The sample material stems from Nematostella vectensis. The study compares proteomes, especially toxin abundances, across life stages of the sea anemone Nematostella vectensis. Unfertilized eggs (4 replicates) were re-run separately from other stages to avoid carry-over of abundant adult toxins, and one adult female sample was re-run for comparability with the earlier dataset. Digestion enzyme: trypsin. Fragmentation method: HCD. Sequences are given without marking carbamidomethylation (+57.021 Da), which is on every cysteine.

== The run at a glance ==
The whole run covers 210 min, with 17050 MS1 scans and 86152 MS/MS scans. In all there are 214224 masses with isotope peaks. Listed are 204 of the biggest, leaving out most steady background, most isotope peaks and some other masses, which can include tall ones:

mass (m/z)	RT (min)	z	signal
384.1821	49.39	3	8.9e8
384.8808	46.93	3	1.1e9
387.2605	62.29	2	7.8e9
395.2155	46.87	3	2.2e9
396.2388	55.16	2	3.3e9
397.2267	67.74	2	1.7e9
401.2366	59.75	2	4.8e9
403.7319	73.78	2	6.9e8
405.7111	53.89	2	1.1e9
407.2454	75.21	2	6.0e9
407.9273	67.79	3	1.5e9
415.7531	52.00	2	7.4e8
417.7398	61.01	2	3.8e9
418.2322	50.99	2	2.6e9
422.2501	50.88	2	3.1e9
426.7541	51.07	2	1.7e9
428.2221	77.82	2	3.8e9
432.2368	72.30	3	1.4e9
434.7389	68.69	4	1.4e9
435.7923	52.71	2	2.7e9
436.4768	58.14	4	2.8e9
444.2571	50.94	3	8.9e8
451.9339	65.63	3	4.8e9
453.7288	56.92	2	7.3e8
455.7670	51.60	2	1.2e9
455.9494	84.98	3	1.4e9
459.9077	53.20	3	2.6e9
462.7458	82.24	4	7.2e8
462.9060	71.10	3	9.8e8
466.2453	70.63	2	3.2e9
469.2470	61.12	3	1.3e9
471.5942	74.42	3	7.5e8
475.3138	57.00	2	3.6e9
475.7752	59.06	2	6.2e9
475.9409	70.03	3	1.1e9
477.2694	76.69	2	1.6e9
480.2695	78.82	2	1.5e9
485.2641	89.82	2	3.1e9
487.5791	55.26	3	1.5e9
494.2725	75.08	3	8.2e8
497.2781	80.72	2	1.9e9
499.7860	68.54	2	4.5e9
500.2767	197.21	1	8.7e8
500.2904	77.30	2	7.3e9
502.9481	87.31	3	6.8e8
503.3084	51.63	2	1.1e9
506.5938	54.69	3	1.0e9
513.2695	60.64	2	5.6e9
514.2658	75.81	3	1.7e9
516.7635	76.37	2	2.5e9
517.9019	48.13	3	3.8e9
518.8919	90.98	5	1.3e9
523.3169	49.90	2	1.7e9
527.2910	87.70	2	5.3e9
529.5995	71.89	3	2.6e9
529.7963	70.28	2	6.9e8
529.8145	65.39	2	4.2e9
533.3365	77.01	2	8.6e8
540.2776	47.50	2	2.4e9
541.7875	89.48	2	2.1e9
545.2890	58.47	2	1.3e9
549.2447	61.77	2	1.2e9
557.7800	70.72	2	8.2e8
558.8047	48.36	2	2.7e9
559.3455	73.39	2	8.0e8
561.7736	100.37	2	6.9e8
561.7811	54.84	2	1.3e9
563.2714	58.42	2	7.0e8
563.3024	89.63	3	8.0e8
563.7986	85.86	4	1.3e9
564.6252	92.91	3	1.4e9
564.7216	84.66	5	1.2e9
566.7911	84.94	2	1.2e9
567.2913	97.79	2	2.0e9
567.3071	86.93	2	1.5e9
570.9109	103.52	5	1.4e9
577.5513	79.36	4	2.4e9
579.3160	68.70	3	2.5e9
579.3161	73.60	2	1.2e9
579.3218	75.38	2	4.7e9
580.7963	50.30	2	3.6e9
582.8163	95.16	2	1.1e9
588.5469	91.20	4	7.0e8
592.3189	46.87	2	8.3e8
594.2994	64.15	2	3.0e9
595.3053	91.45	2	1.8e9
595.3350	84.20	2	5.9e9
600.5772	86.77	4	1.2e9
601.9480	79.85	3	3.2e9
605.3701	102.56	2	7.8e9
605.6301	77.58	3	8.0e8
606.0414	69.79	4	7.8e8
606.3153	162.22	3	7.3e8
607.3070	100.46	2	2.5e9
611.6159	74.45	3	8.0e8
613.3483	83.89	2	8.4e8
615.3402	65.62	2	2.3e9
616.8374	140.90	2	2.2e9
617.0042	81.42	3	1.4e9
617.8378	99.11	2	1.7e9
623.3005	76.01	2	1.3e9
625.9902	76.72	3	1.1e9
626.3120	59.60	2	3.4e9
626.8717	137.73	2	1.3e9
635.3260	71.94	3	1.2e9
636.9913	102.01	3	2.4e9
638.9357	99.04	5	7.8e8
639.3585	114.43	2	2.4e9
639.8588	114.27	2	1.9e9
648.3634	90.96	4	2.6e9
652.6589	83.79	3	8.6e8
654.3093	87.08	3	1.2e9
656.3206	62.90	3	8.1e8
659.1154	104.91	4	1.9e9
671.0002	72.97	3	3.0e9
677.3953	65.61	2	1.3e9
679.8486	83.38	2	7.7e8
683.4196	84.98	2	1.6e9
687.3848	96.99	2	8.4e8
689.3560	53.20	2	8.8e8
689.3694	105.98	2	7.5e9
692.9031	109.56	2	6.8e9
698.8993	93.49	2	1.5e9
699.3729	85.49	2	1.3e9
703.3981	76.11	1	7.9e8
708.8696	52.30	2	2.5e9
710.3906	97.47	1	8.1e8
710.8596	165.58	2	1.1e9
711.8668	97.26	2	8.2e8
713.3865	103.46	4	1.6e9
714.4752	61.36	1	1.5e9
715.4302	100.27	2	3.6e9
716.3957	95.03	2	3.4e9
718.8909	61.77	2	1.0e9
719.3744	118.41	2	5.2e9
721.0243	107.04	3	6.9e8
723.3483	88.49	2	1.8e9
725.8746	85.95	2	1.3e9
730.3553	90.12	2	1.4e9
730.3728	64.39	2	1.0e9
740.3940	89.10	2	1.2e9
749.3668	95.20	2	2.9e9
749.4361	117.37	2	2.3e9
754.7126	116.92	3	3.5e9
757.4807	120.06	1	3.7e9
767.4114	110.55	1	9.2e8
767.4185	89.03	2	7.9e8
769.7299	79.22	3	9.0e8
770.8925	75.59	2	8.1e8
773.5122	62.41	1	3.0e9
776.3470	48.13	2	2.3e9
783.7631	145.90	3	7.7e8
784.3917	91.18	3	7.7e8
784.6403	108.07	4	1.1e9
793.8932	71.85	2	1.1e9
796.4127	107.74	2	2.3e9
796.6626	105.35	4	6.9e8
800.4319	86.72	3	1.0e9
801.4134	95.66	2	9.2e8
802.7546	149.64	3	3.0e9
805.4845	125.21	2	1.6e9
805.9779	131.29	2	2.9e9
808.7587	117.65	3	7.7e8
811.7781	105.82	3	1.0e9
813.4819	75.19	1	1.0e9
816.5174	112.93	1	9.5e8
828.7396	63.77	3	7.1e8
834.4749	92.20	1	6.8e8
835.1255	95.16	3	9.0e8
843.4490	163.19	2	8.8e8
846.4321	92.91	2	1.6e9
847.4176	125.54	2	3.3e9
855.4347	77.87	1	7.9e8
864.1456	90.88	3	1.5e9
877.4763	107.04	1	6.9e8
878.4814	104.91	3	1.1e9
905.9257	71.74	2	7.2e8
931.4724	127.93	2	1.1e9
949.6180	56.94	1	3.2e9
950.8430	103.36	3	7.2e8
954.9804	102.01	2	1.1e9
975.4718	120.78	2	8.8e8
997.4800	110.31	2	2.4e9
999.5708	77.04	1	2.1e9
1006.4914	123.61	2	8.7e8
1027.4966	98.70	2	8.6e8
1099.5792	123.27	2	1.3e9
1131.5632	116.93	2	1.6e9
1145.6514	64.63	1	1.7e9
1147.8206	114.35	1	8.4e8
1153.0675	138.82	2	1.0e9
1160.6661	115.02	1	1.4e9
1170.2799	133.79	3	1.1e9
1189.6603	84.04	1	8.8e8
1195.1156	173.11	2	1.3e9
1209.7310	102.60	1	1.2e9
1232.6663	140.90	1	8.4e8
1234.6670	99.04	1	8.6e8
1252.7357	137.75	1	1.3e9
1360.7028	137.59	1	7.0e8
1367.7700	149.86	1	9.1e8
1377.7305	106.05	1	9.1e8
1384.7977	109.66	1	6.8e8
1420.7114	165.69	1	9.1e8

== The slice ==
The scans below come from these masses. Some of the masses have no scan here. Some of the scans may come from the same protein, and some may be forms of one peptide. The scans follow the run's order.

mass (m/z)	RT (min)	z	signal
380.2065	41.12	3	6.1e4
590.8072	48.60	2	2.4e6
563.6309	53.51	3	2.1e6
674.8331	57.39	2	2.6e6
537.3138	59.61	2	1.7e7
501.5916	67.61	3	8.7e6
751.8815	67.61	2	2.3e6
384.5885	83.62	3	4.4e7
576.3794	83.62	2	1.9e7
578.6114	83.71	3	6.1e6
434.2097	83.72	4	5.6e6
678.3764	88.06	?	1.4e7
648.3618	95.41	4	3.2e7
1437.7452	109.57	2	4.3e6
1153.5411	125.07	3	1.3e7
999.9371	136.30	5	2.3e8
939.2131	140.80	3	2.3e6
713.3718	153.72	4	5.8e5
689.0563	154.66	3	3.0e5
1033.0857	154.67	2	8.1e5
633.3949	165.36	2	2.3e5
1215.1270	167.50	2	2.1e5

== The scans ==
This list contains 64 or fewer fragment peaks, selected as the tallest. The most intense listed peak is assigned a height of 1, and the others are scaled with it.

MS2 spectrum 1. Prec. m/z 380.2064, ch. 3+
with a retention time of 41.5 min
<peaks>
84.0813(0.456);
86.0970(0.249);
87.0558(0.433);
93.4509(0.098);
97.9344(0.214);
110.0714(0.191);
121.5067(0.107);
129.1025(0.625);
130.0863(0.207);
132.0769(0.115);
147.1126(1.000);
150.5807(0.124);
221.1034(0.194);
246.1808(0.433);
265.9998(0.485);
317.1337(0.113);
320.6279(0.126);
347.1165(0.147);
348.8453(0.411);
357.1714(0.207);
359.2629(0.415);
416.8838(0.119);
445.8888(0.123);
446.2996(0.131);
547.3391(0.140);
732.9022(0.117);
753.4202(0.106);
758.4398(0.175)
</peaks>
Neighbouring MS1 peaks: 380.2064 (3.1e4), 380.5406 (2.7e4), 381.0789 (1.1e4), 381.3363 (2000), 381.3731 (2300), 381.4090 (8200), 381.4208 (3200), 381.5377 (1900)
Putative peptide: NQHPNTSLVK picked at isotope +1
Assignment confidence: very high
Runners-up: n/a
Protein: Large ribosomal subunit protein eL33 (NEMVEDRAFT_v1g240098, A7RR70)
Assigned peaks: 84.0813: immonium K-NH3, 86.0970: immonium L/I, 87.0558: a1, 110.0714: immonium H, 129.1025: y1-H2O, 130.0863: y1-NH3, 147.1126: y1, 246.1808: y2, 359.2629: y3, 446.2996: y4, 547.3391: y5, 758.4398: y7

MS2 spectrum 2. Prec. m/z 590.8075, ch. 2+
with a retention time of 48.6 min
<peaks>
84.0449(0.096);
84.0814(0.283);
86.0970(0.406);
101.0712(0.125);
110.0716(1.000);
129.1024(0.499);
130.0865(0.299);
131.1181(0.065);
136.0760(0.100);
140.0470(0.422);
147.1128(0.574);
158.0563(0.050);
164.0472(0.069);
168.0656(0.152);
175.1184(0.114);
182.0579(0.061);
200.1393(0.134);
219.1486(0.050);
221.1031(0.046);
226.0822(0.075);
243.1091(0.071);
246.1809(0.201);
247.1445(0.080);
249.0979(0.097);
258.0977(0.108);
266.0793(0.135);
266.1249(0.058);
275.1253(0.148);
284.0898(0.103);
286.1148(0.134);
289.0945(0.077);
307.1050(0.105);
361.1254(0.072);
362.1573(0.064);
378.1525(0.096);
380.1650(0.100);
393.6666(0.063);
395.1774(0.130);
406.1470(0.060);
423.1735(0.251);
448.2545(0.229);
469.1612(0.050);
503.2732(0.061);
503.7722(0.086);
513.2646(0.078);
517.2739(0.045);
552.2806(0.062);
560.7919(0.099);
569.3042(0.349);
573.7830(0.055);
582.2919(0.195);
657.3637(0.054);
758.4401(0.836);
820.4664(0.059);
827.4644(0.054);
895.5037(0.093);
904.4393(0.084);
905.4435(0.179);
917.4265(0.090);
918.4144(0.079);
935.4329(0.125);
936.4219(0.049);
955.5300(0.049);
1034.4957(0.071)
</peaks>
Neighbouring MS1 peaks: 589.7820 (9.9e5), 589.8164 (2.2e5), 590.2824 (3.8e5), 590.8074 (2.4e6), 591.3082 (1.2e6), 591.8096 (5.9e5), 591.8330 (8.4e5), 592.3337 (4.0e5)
Putative peptide: [Carbamyl]-NQHPNTSLVK
Assignment confidence: high
Runners-up: n/a
Protein: Large ribosomal subunit protein eL33 (NEMVEDRAFT_v1g240098, A7RR70)
Assigned peaks: 84.0449: immonium Q-NH3, 84.0814: immonium K-NH3, 86.0970: immonium L/I, 101.0712: immonium Q, 110.0716: immonium H, 129.1024: y1-H2O, 130.0865: y1-NH3, 147.1128: y1, 158.0563: b1, 246.1809: y2, 266.1249: int. QH, 286.1148: b2, 395.1774: a3, 406.1470: b3-NH3, 423.1735: b3, 448.2545: y8++, 503.2732: y9-H2O++, 503.7722: y9-NH3++, 513.2646: int. PNTSL, 582.2919: parent-NH3++, 758.4401: y7, 895.5037: y8, 917.4265: b8-H2O, 918.4144: b8-NH3, 935.4329: b8, 1034.4957: b9

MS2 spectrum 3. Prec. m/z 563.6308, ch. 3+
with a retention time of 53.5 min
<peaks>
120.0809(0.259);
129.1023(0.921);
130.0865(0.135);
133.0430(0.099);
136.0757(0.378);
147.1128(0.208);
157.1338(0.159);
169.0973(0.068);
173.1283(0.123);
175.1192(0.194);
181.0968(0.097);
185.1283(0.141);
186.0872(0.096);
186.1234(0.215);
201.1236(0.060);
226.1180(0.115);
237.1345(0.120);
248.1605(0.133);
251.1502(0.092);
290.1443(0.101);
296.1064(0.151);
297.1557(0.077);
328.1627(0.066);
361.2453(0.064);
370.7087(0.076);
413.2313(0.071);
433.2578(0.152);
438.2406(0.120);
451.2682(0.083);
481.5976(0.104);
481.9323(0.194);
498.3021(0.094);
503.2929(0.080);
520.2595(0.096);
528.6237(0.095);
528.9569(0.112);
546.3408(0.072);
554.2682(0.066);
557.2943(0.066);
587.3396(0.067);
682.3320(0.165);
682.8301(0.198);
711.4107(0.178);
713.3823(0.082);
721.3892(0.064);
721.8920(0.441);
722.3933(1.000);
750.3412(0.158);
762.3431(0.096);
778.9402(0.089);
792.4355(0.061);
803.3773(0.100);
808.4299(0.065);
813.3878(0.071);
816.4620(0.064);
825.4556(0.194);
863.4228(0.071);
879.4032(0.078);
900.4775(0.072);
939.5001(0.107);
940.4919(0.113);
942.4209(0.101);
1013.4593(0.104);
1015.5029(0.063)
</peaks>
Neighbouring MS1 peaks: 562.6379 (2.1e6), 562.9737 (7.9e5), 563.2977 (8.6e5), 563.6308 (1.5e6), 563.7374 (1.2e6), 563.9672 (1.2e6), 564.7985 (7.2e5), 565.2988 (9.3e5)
Putative peptide: GKGTFDSGLNGGVHLTK picked at isotope +1
Assignment confidence: very high
Runners-up: n/a
Protein: Succinate--CoA ligase [GDP-forming] subunit beta, mitochondrial (NEMVEDRAFT_v1g163681, A7RX31)
Assigned peaks: 120.0809: immonium F, 129.1023: y1-H2O, 130.0865: y1-NH3, 147.1128: y1, 169.0973: b2-NH3, 186.1234: b2, 226.1180: b3-NH3, 248.1605: y2, 328.1627: int. NGGV, 361.2453: y3, 413.2313: y8++, 451.2682: int. VHLT, 498.3021: y4, 557.2943: parent-H2O+++, 711.4107: y7, 750.3412: b8, 808.4299: y8-NH3, 825.4556: y8, 863.4228: b9

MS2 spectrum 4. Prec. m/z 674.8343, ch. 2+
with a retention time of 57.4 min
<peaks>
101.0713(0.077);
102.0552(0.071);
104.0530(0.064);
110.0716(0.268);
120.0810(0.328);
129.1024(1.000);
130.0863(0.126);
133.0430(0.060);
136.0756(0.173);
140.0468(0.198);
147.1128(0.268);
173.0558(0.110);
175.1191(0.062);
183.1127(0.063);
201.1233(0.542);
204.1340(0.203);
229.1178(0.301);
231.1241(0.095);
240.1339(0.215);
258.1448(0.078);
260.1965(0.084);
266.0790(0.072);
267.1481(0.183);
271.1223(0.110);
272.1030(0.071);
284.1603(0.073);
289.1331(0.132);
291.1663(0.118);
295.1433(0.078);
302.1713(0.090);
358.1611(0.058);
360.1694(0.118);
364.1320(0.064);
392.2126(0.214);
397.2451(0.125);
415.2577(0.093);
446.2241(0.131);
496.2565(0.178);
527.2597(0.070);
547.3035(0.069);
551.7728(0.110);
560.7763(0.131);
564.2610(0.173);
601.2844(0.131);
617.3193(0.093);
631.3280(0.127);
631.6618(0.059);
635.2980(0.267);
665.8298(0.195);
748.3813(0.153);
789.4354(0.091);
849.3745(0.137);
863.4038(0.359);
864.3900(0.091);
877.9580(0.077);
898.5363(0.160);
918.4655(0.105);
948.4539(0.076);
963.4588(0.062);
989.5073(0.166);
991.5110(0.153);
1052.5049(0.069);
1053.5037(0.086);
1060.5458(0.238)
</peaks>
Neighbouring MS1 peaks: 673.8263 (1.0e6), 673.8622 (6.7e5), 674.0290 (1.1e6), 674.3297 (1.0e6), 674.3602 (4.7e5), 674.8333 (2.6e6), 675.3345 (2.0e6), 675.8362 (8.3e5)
Putative peptide: DLEKDIAGDTSGK
Assignment confidence: very high
Runners-up: n/a
Protein: Annexin (NEMVEDRAFT_v1g134949, A7SW86)
Assigned peaks: 102.0552: immonium E, 129.1024: y1-H2O, 130.0863: y1-NH3, 147.1128: y1, 201.1233: a2, 204.1340: y2, 229.1178: b2, 291.1663: y3, 358.1611: b3, 392.2126: y4, 496.2565: y10++, 551.7728: y11-H2O++, 560.7763: y11++, 564.2610: y6, 601.2844: b5, 617.3193: y12++, 635.2980: y7, 665.8298: parent-H2O++, 748.3813: y8, 863.4038: y9, 991.5110: y10

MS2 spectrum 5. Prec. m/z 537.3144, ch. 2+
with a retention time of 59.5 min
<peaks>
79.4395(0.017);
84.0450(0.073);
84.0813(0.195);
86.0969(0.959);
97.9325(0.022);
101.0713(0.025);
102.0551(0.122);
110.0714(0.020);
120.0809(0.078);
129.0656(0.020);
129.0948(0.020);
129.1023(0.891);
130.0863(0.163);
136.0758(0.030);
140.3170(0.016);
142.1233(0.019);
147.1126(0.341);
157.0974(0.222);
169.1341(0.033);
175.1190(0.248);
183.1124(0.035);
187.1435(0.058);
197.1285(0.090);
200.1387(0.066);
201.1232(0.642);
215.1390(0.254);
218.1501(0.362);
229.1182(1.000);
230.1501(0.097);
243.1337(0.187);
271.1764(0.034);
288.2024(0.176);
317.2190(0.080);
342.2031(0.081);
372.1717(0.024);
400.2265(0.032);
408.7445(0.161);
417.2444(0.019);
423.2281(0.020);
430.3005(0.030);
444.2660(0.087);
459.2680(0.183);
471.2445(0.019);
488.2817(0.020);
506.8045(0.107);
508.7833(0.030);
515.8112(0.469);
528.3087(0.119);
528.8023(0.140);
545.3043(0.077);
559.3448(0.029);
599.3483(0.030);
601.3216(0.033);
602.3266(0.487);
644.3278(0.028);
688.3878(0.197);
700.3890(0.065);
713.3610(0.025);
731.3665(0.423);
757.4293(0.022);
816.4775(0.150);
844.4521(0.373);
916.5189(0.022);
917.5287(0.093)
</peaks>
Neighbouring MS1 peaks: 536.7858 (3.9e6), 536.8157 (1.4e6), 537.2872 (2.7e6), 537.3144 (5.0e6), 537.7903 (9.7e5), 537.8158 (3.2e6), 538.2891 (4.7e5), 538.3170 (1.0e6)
Putative peptide: no confident match

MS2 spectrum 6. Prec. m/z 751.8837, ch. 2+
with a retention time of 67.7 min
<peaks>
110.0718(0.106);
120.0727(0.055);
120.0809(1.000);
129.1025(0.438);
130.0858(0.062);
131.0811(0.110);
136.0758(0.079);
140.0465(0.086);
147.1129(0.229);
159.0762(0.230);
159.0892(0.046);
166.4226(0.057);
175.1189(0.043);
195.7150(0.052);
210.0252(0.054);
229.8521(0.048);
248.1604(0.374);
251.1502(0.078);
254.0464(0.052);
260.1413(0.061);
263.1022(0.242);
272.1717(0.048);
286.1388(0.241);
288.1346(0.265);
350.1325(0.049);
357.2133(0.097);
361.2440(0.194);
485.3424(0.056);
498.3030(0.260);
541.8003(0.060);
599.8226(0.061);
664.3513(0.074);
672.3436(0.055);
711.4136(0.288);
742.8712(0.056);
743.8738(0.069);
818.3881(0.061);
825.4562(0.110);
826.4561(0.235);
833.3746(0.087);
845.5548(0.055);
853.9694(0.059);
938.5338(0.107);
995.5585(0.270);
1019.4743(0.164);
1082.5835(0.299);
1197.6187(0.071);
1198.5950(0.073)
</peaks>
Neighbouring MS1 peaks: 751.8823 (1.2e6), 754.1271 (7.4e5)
Putative peptide: GTFDSGLNGGVHLTK
Assignment confidence: very high
Runners-up: n/a
Protein: Succinate--CoA ligase [GDP-forming] subunit beta, mitochondrial (NEMVEDRAFT_v1g163681, A7RX31)
Assigned peaks: 110.0718: immonium H, 120.0809: immonium F, 129.1025: y1-H2O, 130.0858: y1-NH3, 131.0811: a2, 147.1129: y1, 159.0762: b2, 248.1604: y2, 251.1502: int. HL, 263.1022: int. FD, 288.1346: b3-H2O, 350.1325: int. FDS, 361.2440: y3, 498.3030: y4, 541.8003: y11++, 711.4136: y7, 742.8712: parent-H2O++, 825.4562: y8, 938.5338: y9, 995.5585: y10, 1082.5835: y11, 1197.6187: y12

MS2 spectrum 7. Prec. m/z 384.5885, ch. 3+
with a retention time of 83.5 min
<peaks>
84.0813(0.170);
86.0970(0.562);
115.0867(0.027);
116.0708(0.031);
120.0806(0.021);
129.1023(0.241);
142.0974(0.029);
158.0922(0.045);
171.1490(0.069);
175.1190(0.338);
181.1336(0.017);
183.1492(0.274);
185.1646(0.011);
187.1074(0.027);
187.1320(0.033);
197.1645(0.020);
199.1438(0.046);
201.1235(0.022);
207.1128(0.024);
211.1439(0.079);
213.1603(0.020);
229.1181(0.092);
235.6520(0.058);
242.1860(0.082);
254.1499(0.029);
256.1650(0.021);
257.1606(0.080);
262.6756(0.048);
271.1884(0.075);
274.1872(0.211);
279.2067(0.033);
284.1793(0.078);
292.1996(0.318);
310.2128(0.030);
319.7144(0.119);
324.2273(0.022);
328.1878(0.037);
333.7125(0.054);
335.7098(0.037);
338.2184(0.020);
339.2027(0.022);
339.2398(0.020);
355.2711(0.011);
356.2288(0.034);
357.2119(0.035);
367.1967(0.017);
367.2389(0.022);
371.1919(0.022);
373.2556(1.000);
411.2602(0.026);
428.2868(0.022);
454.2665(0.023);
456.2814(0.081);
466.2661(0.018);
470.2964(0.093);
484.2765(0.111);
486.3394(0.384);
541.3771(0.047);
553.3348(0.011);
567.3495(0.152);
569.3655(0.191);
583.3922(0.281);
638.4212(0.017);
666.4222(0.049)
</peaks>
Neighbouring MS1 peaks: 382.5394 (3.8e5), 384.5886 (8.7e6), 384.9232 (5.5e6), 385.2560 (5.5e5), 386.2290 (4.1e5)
Putative peptide: LKLDVPIVVR
Assignment confidence: very high
Runners-up: n/a
Protein: Succinate--CoA ligase [GDP-forming] subunit beta, mitochondrial (NEMVEDRAFT_v1g163681, A7RX31)
Assigned peaks: 84.0813: immonium K-NH3, 86.0970: immonium L/I, 158.0922: y1-NH3, 171.1490: int. VV-CO, 175.1190: y1, 183.1492: int. PI-CO, 185.1646: int. IV-CO, 187.1320: y3++, 199.1438: int. VV, 201.1235: int. LD-CO, 211.1439: int. PI, 213.1603: int. IV, 229.1181: int. LD, 235.6520: b4++, 242.1860: b2, 257.1606: y2-NH3, 274.1872: y2, 292.1996: y5++, 310.2128: int. VPI, 328.1878: int. LDV, 333.7125: b6++, 355.2711: b3, 356.2288: y3-NH3, 357.2119: int. KLD, 373.2556: y3, 456.2814: int. KLDV, 470.2964: b4, 486.3394: y4, 569.3655: b5, 583.3922: y5, 638.4212: a6, 666.4222: b6

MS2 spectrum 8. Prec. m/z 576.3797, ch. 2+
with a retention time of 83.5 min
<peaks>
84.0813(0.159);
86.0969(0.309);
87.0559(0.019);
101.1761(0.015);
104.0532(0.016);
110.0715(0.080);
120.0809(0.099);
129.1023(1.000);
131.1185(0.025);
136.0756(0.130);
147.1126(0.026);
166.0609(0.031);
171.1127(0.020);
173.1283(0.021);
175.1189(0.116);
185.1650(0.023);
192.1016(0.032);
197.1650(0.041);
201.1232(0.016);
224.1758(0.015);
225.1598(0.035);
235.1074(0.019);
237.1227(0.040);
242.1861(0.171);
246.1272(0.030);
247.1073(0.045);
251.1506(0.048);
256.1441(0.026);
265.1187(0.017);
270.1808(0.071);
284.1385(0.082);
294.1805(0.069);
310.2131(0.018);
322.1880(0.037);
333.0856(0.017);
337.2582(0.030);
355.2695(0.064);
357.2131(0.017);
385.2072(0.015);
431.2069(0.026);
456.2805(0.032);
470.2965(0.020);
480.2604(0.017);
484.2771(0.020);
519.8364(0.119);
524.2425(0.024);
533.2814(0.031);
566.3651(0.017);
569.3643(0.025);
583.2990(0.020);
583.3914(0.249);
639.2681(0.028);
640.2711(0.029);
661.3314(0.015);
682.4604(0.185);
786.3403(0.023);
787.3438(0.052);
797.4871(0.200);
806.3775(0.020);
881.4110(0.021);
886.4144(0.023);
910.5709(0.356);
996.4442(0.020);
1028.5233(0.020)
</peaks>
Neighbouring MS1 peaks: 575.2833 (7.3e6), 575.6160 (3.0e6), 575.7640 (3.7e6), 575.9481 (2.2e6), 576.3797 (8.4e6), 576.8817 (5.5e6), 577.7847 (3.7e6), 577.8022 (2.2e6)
The same neutral mass as scan 7, at another charge and at about the same time. The peaks in common include scan 7's b2, b3, b4, b5, y1 and y5.
Putative peptide: LKLDVPIVVR
Assignment confidence: very high
Runners-up: n/a
Protein: Succinate--CoA ligase [GDP-forming] subunit beta, mitochondrial (NEMVEDRAFT_v1g163681, A7RX31)
Assigned peaks: 84.0813: immonium K-NH3, 86.0969: immonium L/I, 175.1189: y1, 224.1758: b2-H2O, 225.1598: b2-NH3, 242.1861: b2, 310.2131: int. VPI, 337.2582: b3-H2O, 355.2695: b3, 357.2131: int. KLD, 456.2805: int. KLDV, 470.2965: b4, 519.8364: y9++, 566.3651: y5-NH3, 569.3643: b5, 583.3914: y5, 682.4604: y6, 797.4871: y7, 910.5709: y8

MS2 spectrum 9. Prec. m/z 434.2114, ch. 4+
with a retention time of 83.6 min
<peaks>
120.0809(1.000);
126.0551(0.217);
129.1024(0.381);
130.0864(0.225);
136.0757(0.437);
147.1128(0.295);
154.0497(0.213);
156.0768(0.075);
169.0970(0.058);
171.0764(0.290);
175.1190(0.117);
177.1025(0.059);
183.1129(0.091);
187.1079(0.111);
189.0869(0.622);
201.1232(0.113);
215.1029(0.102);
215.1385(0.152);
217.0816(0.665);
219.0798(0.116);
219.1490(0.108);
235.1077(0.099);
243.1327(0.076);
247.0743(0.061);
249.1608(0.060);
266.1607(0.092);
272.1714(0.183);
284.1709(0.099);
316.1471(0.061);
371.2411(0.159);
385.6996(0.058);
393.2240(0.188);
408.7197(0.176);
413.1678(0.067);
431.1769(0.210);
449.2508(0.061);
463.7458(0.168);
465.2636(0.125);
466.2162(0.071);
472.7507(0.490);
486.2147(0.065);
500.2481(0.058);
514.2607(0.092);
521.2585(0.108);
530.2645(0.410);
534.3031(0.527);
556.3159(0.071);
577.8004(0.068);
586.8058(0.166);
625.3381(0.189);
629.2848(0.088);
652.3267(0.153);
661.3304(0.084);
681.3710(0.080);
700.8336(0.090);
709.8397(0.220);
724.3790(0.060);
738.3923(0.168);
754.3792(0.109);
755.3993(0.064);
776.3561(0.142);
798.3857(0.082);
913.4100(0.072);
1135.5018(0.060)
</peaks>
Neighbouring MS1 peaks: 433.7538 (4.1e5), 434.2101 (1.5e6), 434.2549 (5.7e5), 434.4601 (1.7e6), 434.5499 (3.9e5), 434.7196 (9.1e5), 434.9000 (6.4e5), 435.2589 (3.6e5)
Putative peptide: SEVDMLDIRDEFHK
Assignment confidence: very high
Runners-up: n/a
Protein: Annexin (NEMVEDRAFT_v1g134949, A7SW86)
Assigned peaks: 120.0809: immonium F, 129.1024: y1-H2O, 130.0864: y1-NH3, 147.1128: y1, 187.1079: int. VD-CO, 189.0869: a2, 215.1029: int. VD, 217.0816: b2, 219.0798: int. DM-CO, 247.0743: int. DM, 266.1607: y2-H2O, 284.1709: y2, 316.1471: b3, 413.1678: b4-H2O, 431.1769: b4, 463.7458: y7-H2O++, 472.7507: y7++, 500.2481: int. DIRD, 514.2607: int. IRDE, 521.2585: b9-H2O++, 530.2645: b9++, 577.8004: y9-H2O++, 586.8058: y9++, 652.3267: y10++, 700.8336: y11-H2O++, 709.8397: y11++

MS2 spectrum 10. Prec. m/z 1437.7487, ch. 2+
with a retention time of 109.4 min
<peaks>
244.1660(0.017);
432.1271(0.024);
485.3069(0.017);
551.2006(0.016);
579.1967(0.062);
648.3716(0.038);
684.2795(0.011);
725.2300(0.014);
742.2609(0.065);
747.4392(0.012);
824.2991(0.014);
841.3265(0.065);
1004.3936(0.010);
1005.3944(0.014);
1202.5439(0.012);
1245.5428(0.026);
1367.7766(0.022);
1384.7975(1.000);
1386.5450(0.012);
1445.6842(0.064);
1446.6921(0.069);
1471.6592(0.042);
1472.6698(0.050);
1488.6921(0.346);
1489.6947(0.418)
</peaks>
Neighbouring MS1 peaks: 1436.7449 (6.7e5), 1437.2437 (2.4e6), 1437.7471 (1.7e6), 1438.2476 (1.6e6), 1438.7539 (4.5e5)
Putative peptide: no reliable match

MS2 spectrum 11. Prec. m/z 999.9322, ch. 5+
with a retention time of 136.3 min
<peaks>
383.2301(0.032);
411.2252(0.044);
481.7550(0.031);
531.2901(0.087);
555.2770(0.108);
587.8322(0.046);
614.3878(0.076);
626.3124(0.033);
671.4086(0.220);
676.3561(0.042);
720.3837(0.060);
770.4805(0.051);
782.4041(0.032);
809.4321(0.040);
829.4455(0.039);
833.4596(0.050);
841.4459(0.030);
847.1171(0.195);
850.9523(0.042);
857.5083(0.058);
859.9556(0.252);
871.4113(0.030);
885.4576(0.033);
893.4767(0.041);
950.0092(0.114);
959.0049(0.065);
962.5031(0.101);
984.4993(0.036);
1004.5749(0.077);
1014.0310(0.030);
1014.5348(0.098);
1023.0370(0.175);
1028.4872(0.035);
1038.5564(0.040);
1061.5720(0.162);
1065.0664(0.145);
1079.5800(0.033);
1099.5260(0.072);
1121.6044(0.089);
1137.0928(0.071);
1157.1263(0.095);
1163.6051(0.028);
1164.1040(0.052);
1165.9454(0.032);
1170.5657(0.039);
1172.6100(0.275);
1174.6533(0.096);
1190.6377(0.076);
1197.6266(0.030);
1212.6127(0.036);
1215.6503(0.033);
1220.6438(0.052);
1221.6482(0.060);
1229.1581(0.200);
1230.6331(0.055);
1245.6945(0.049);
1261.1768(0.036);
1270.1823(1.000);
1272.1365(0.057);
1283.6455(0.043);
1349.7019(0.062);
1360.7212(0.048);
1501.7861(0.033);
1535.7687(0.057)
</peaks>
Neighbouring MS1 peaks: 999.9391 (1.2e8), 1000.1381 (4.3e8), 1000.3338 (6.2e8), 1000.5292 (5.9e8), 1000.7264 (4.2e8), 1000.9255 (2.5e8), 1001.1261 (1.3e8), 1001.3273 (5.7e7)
Putative peptide: unidentified

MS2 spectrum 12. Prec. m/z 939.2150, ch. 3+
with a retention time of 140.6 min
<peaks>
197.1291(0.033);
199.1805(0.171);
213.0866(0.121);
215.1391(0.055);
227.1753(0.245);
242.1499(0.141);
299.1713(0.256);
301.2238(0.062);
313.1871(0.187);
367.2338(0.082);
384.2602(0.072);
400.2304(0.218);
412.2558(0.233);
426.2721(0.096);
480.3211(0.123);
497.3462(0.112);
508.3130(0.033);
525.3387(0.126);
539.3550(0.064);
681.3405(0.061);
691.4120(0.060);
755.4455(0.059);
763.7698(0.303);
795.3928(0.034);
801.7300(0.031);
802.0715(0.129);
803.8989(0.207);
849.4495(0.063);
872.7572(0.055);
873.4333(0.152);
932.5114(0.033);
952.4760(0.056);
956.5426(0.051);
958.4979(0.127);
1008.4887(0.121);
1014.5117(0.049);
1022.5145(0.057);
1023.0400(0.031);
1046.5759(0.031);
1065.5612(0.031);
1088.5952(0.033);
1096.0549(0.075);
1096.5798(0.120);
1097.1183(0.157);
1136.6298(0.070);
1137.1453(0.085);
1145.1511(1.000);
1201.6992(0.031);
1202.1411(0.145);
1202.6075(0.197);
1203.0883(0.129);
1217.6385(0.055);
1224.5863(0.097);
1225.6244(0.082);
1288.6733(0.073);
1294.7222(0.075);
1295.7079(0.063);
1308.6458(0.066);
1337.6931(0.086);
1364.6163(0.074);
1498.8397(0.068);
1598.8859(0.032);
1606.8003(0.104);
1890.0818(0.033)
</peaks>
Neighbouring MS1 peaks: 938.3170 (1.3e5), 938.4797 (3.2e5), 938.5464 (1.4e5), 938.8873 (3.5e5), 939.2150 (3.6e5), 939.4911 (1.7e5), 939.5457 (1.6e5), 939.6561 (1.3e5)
Putative peptide: LLGQLPPAIQALTGTDLSGVLNKIPGAR picked at isotope +2
Assignment confidence: low
Runners-up: n/a
Protein: Band 7 domain-containing protein (NEMVEDRAFT_v1g189130, A7SF43), if the peptide is right
Assigned peaks: 199.1805: a2, 227.1753: b2, 299.1713: int. LGQ, 313.1871: int. AIQ, 384.2602: a4, 400.2304: y4, 412.2558: b4, 426.2721: int. IQAL, 497.3462: a5, 508.3130: b5-NH3, 525.3387: b5, 755.4455: y7, 1136.6298: y23-NH3++, 1145.1511: y23++, 1201.6992: y24++, 1598.8859: y16

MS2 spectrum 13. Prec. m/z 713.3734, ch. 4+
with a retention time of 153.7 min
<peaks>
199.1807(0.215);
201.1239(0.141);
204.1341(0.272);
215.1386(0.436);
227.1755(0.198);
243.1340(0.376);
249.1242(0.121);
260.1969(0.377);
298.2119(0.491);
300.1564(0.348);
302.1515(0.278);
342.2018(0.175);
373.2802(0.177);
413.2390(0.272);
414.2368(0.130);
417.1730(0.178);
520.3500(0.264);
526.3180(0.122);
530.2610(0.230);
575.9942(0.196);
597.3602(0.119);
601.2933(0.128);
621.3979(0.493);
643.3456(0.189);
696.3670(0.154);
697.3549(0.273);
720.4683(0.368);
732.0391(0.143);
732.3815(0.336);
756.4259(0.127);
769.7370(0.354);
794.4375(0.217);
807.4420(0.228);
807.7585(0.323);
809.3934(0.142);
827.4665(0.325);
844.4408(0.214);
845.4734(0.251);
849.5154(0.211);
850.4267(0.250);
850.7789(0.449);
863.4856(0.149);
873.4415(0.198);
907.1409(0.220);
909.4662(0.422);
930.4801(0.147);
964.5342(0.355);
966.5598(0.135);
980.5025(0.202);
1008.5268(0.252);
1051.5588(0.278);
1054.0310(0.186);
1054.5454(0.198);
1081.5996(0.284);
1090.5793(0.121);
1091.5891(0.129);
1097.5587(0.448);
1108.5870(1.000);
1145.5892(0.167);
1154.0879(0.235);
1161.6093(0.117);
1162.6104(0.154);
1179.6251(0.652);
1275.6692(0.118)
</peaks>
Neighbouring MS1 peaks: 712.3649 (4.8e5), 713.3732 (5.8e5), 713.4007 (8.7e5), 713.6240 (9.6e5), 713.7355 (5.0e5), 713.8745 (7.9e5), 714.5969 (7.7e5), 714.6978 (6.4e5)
Putative peptide: MGIEILSFTIKDIEDHVDYLNSLGK
Assignment confidence: very high
Runners-up: n/a
Protein: Band 7 domain-containing protein (NEMVEDRAFT_v1g189130, A7SF43)
Assigned peaks: 204.1341: y2, 300.1564: int. GIE, 302.1515: b3, 413.2390: int. GIEI, 732.0391: y19+++, 769.7370: y20+++, 794.4375: y7, 807.4420: y21+++, 809.3934: y14++, 844.4408: b15-H2O++, 850.4267: y22+++, 873.4415: y15++, 907.1409: y24+++, 909.4662: y8, 980.5025: y17++, 1008.5268: y9, 1054.0310: y18++, 1097.5587: y19++, 1145.5892: y10, 1154.0879: y20++
Another precursor seems to contribute: AILLDAFTIAGSDEVTFILK, charge 3, m/z 713.07; its peaks: 260.1969: y2, 298.2119: b3, 373.2802: y3, 520.3500: y4, 597.3602: b6, 621.3979: y5, 720.4683: y6, 845.4734: b8, 964.5342: y8, 1051.5588: y9, 1108.5870: y10, 1179.6251: y11

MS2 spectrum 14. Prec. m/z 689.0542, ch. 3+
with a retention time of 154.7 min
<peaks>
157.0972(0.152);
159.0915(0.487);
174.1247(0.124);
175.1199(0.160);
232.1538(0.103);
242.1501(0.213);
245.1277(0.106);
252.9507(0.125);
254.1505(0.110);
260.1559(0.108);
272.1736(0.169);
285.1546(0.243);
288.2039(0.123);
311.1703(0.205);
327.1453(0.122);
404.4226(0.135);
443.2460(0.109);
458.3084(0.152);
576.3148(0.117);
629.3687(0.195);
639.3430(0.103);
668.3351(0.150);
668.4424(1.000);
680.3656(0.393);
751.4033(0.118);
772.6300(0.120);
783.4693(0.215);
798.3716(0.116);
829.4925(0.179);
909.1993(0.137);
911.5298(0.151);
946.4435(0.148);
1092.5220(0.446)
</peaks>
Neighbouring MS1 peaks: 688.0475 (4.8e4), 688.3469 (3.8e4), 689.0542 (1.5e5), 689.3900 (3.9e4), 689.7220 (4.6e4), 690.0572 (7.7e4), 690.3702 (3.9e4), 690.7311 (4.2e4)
Putative peptide: EGGIVTELLELQDPIGILR
Assignment confidence: high
Runners-up: n/a
Protein: Eukaryotic translation initiation factor 2A (NEMVEDRAFT_v1g241906, A7S039)
Assigned peaks: 175.1199: y1, 288.2039: y2, 458.3084: y4, 668.3351: b7-H2O, 668.4424: y6, 783.4693: y7, 911.5298: y8

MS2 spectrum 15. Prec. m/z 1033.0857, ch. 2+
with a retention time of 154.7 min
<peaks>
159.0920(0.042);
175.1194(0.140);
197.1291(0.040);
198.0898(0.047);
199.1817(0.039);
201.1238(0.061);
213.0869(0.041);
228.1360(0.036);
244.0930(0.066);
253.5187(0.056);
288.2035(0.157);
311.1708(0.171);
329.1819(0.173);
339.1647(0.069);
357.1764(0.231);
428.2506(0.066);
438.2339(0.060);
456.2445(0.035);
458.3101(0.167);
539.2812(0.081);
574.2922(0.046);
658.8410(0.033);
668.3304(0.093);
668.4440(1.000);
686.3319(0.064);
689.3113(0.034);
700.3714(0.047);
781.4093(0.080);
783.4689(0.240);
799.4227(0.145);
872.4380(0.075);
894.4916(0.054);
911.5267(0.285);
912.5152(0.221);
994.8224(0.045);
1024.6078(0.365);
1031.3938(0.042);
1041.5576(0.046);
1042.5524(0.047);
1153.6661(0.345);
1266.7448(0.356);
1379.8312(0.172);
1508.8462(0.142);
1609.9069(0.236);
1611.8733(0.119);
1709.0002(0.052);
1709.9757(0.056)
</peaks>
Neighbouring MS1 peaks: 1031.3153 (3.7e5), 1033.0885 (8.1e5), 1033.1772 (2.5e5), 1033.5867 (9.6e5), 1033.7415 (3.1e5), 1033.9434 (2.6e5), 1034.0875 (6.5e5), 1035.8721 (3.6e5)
Same neutral mass as scan 14, in a different charge state and at about the same time. The peaks in common include scan 14's y1, y2, y4, y6, y7 and y8.
Putative peptide: EGGIVTELLELQDPIGILR
Assignment confidence: very high
Runners-up: n/a
Protein: Eukaryotic translation initiation factor 2A (NEMVEDRAFT_v1g241906, A7S039)
Assigned peaks: 175.1194: y1, 201.1238: int. VT, 213.0869: int. DP, 228.1360: int. GGI, 244.0930: b3, 288.2035: y2, 329.1819: a4, 339.1647: b4-H2O, 357.1764: b4, 428.2506: a5, 438.2339: b5-H2O, 456.2445: b5, 458.3101: y4, 539.2812: b6-H2O, 668.3304: b7-H2O, 668.4440: y6, 686.3319: b7, 781.4093: b8-H2O, 783.4689: y7, 799.4227: b8, 894.4916: b9-H2O, 911.5267: y8, 912.5152: b9, 1024.6078: y9, 1041.5576: b10, 1042.5524: b10 isotope, 1153.6661: y10, 1266.7448: y11, 1379.8312: y12, 1508.8462: y13, 1609.9069: y14, 1709.0002: y15

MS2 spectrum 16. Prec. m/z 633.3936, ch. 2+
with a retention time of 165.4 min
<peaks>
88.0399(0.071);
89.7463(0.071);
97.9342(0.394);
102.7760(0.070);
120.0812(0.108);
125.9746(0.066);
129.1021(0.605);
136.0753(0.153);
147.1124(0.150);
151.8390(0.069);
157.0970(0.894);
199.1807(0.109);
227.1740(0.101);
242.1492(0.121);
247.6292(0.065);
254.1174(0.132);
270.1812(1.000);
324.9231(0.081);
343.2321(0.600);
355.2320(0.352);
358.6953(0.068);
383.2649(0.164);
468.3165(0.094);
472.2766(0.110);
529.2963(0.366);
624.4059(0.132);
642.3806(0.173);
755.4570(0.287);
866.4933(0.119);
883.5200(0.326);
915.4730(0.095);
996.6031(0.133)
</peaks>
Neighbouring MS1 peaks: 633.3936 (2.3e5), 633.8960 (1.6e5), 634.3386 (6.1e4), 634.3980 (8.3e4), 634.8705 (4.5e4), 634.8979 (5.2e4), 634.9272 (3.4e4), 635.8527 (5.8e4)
Putative peptide: [Carbamyl]-ILLQLIGEPVK
Assignment confidence: high
Runners-up: n/a
Protein: Annexin (NEMVEDRAFT_v1g134949, A7SW86)
Assigned peaks: 129.1021: a1, 147.1124: y1, 157.0970: b1, 199.1807: int. LL-CO, 227.1740: int. LL, 242.1492: int. LQ, 270.1812: b2, 343.2321: y3, 355.2320: int. LLQ, 383.2649: b3, 468.3165: int. LLQL, 472.2766: y4, 529.2963: y5, 624.4059: b5, 642.3806: y6, 755.4570: y7, 866.4933: y8-NH3, 883.5200: y8, 996.6031: y9

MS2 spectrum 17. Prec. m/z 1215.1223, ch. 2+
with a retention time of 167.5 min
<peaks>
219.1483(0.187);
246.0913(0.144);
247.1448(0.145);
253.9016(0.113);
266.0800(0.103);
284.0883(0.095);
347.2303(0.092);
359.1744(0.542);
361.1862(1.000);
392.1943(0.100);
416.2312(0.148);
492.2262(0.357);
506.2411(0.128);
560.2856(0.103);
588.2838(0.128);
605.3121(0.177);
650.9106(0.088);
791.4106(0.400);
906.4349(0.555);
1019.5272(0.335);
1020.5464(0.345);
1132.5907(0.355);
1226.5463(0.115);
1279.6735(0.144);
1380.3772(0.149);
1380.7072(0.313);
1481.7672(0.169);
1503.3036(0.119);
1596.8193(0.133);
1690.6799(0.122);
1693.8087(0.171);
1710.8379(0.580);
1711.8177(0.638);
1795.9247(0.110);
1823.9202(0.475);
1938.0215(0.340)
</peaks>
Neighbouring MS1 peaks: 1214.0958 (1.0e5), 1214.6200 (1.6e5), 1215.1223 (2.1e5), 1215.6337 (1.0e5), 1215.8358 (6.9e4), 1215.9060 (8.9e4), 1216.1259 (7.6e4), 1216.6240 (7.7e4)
Putative peptide: FVNMLINDTTFLLDESLDSLK picked at isotope +1
Assignment confidence: very high
Runners-up: n/a
Protein: U-box domain-containing protein (NEMVEDRAFT_v1g166242, A7S487)
Assigned peaks: 219.1483: a2, 246.0913: int. NM, 247.1448: b2, 347.2303: y3, 359.1744: int. NML, 361.1862: b3, 492.2262: b4, 588.2838: b5-NH3, 605.3121: b5, 791.4106: y7, 906.4349: y8, 1019.5272: y9, 1132.5907: y10, 1279.6735: y11, 1380.7072: y12, 1481.7672: y13, 1596.8193: y14, 1693.8087: y15-NH3, 1710.8379: y15, 1823.9202: y16

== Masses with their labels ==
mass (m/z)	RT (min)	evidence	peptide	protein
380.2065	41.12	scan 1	NQHPNTSLVK picked at isotope +1	Large ribosomal subunit protein eL33 (A7RR70)
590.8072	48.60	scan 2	[Carbamyl]-NQHPNTSLVK	Large ribosomal subunit protein eL33 (A7RR70)
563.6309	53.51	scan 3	GKGTFDSGLNGGVHLTK picked at isotope +1	Succinate--CoA ligase [GDP-forming] subunit beta, mitochondrial (A7RX31)
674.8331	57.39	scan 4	DLEKDIAGDTSGK	Annexin (A7SW86)
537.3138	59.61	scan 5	unlabelled	-
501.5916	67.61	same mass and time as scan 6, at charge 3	GTFDSGLNGGVHLTK	Succinate--CoA ligase [GDP-forming] subunit beta, mitochondrial (A7RX31)
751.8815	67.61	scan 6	GTFDSGLNGGVHLTK	Succinate--CoA ligase [GDP-forming] subunit beta, mitochondrial (A7RX31)
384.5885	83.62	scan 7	LKLDVPIVVR	Succinate--CoA ligase [GDP-forming] subunit beta, mitochondrial (A7RX31)
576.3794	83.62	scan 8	LKLDVPIVVR	Succinate--CoA ligase [GDP-forming] subunit beta, mitochondrial (A7RX31)
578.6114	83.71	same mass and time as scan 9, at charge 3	SEVDMLDIRDEFHK	Annexin (A7SW86)
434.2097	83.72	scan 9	SEVDMLDIRDEFHK	Annexin (A7SW86)
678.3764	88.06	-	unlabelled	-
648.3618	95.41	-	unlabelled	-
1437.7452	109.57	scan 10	unlabelled	-
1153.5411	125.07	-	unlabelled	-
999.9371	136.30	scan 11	unlabelled	-
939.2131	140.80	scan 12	LLGQLPPAIQALTGTDLSGVLNKIPGAR picked at isotope +2 (uncertain)	Band 7 domain-containing protein (A7SF43), if the peptide is right
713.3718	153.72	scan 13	MGIEILSFTIKDIEDHVDYLNSLGK	Band 7 domain-containing protein (A7SF43)
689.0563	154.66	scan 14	EGGIVTELLELQDPIGILR	Eukaryotic translation initiation factor 2A (A7S039)
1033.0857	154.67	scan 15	EGGIVTELLELQDPIGILR	Eukaryotic translation initiation factor 2A (A7S039)
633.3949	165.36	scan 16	[Carbamyl]-ILLQLIGEPVK	Annexin (A7SW86)
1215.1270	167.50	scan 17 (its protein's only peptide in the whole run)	FVNMLINDTTFLLDESLDSLK picked at isotope +1	U-box domain-containing protein (A7S487) (rests on one peptide)

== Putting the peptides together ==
- Scans 3, 6, 7 and 8: 3 peptides of Succinate--CoA ligase [GDP-forming] subunit beta, mitochondrial (NEMVEDRAFT_v1g163681, A7RX31). These scans cover residues 96-112 and 387-396 of its 435 residues.
- Scans 4, 9 and 16: 3 peptides of Annexin (NEMVEDRAFT_v1g134949, A7SW86). These scans cover residues 146-158, 287-300 and 321-331 of its 331 residues.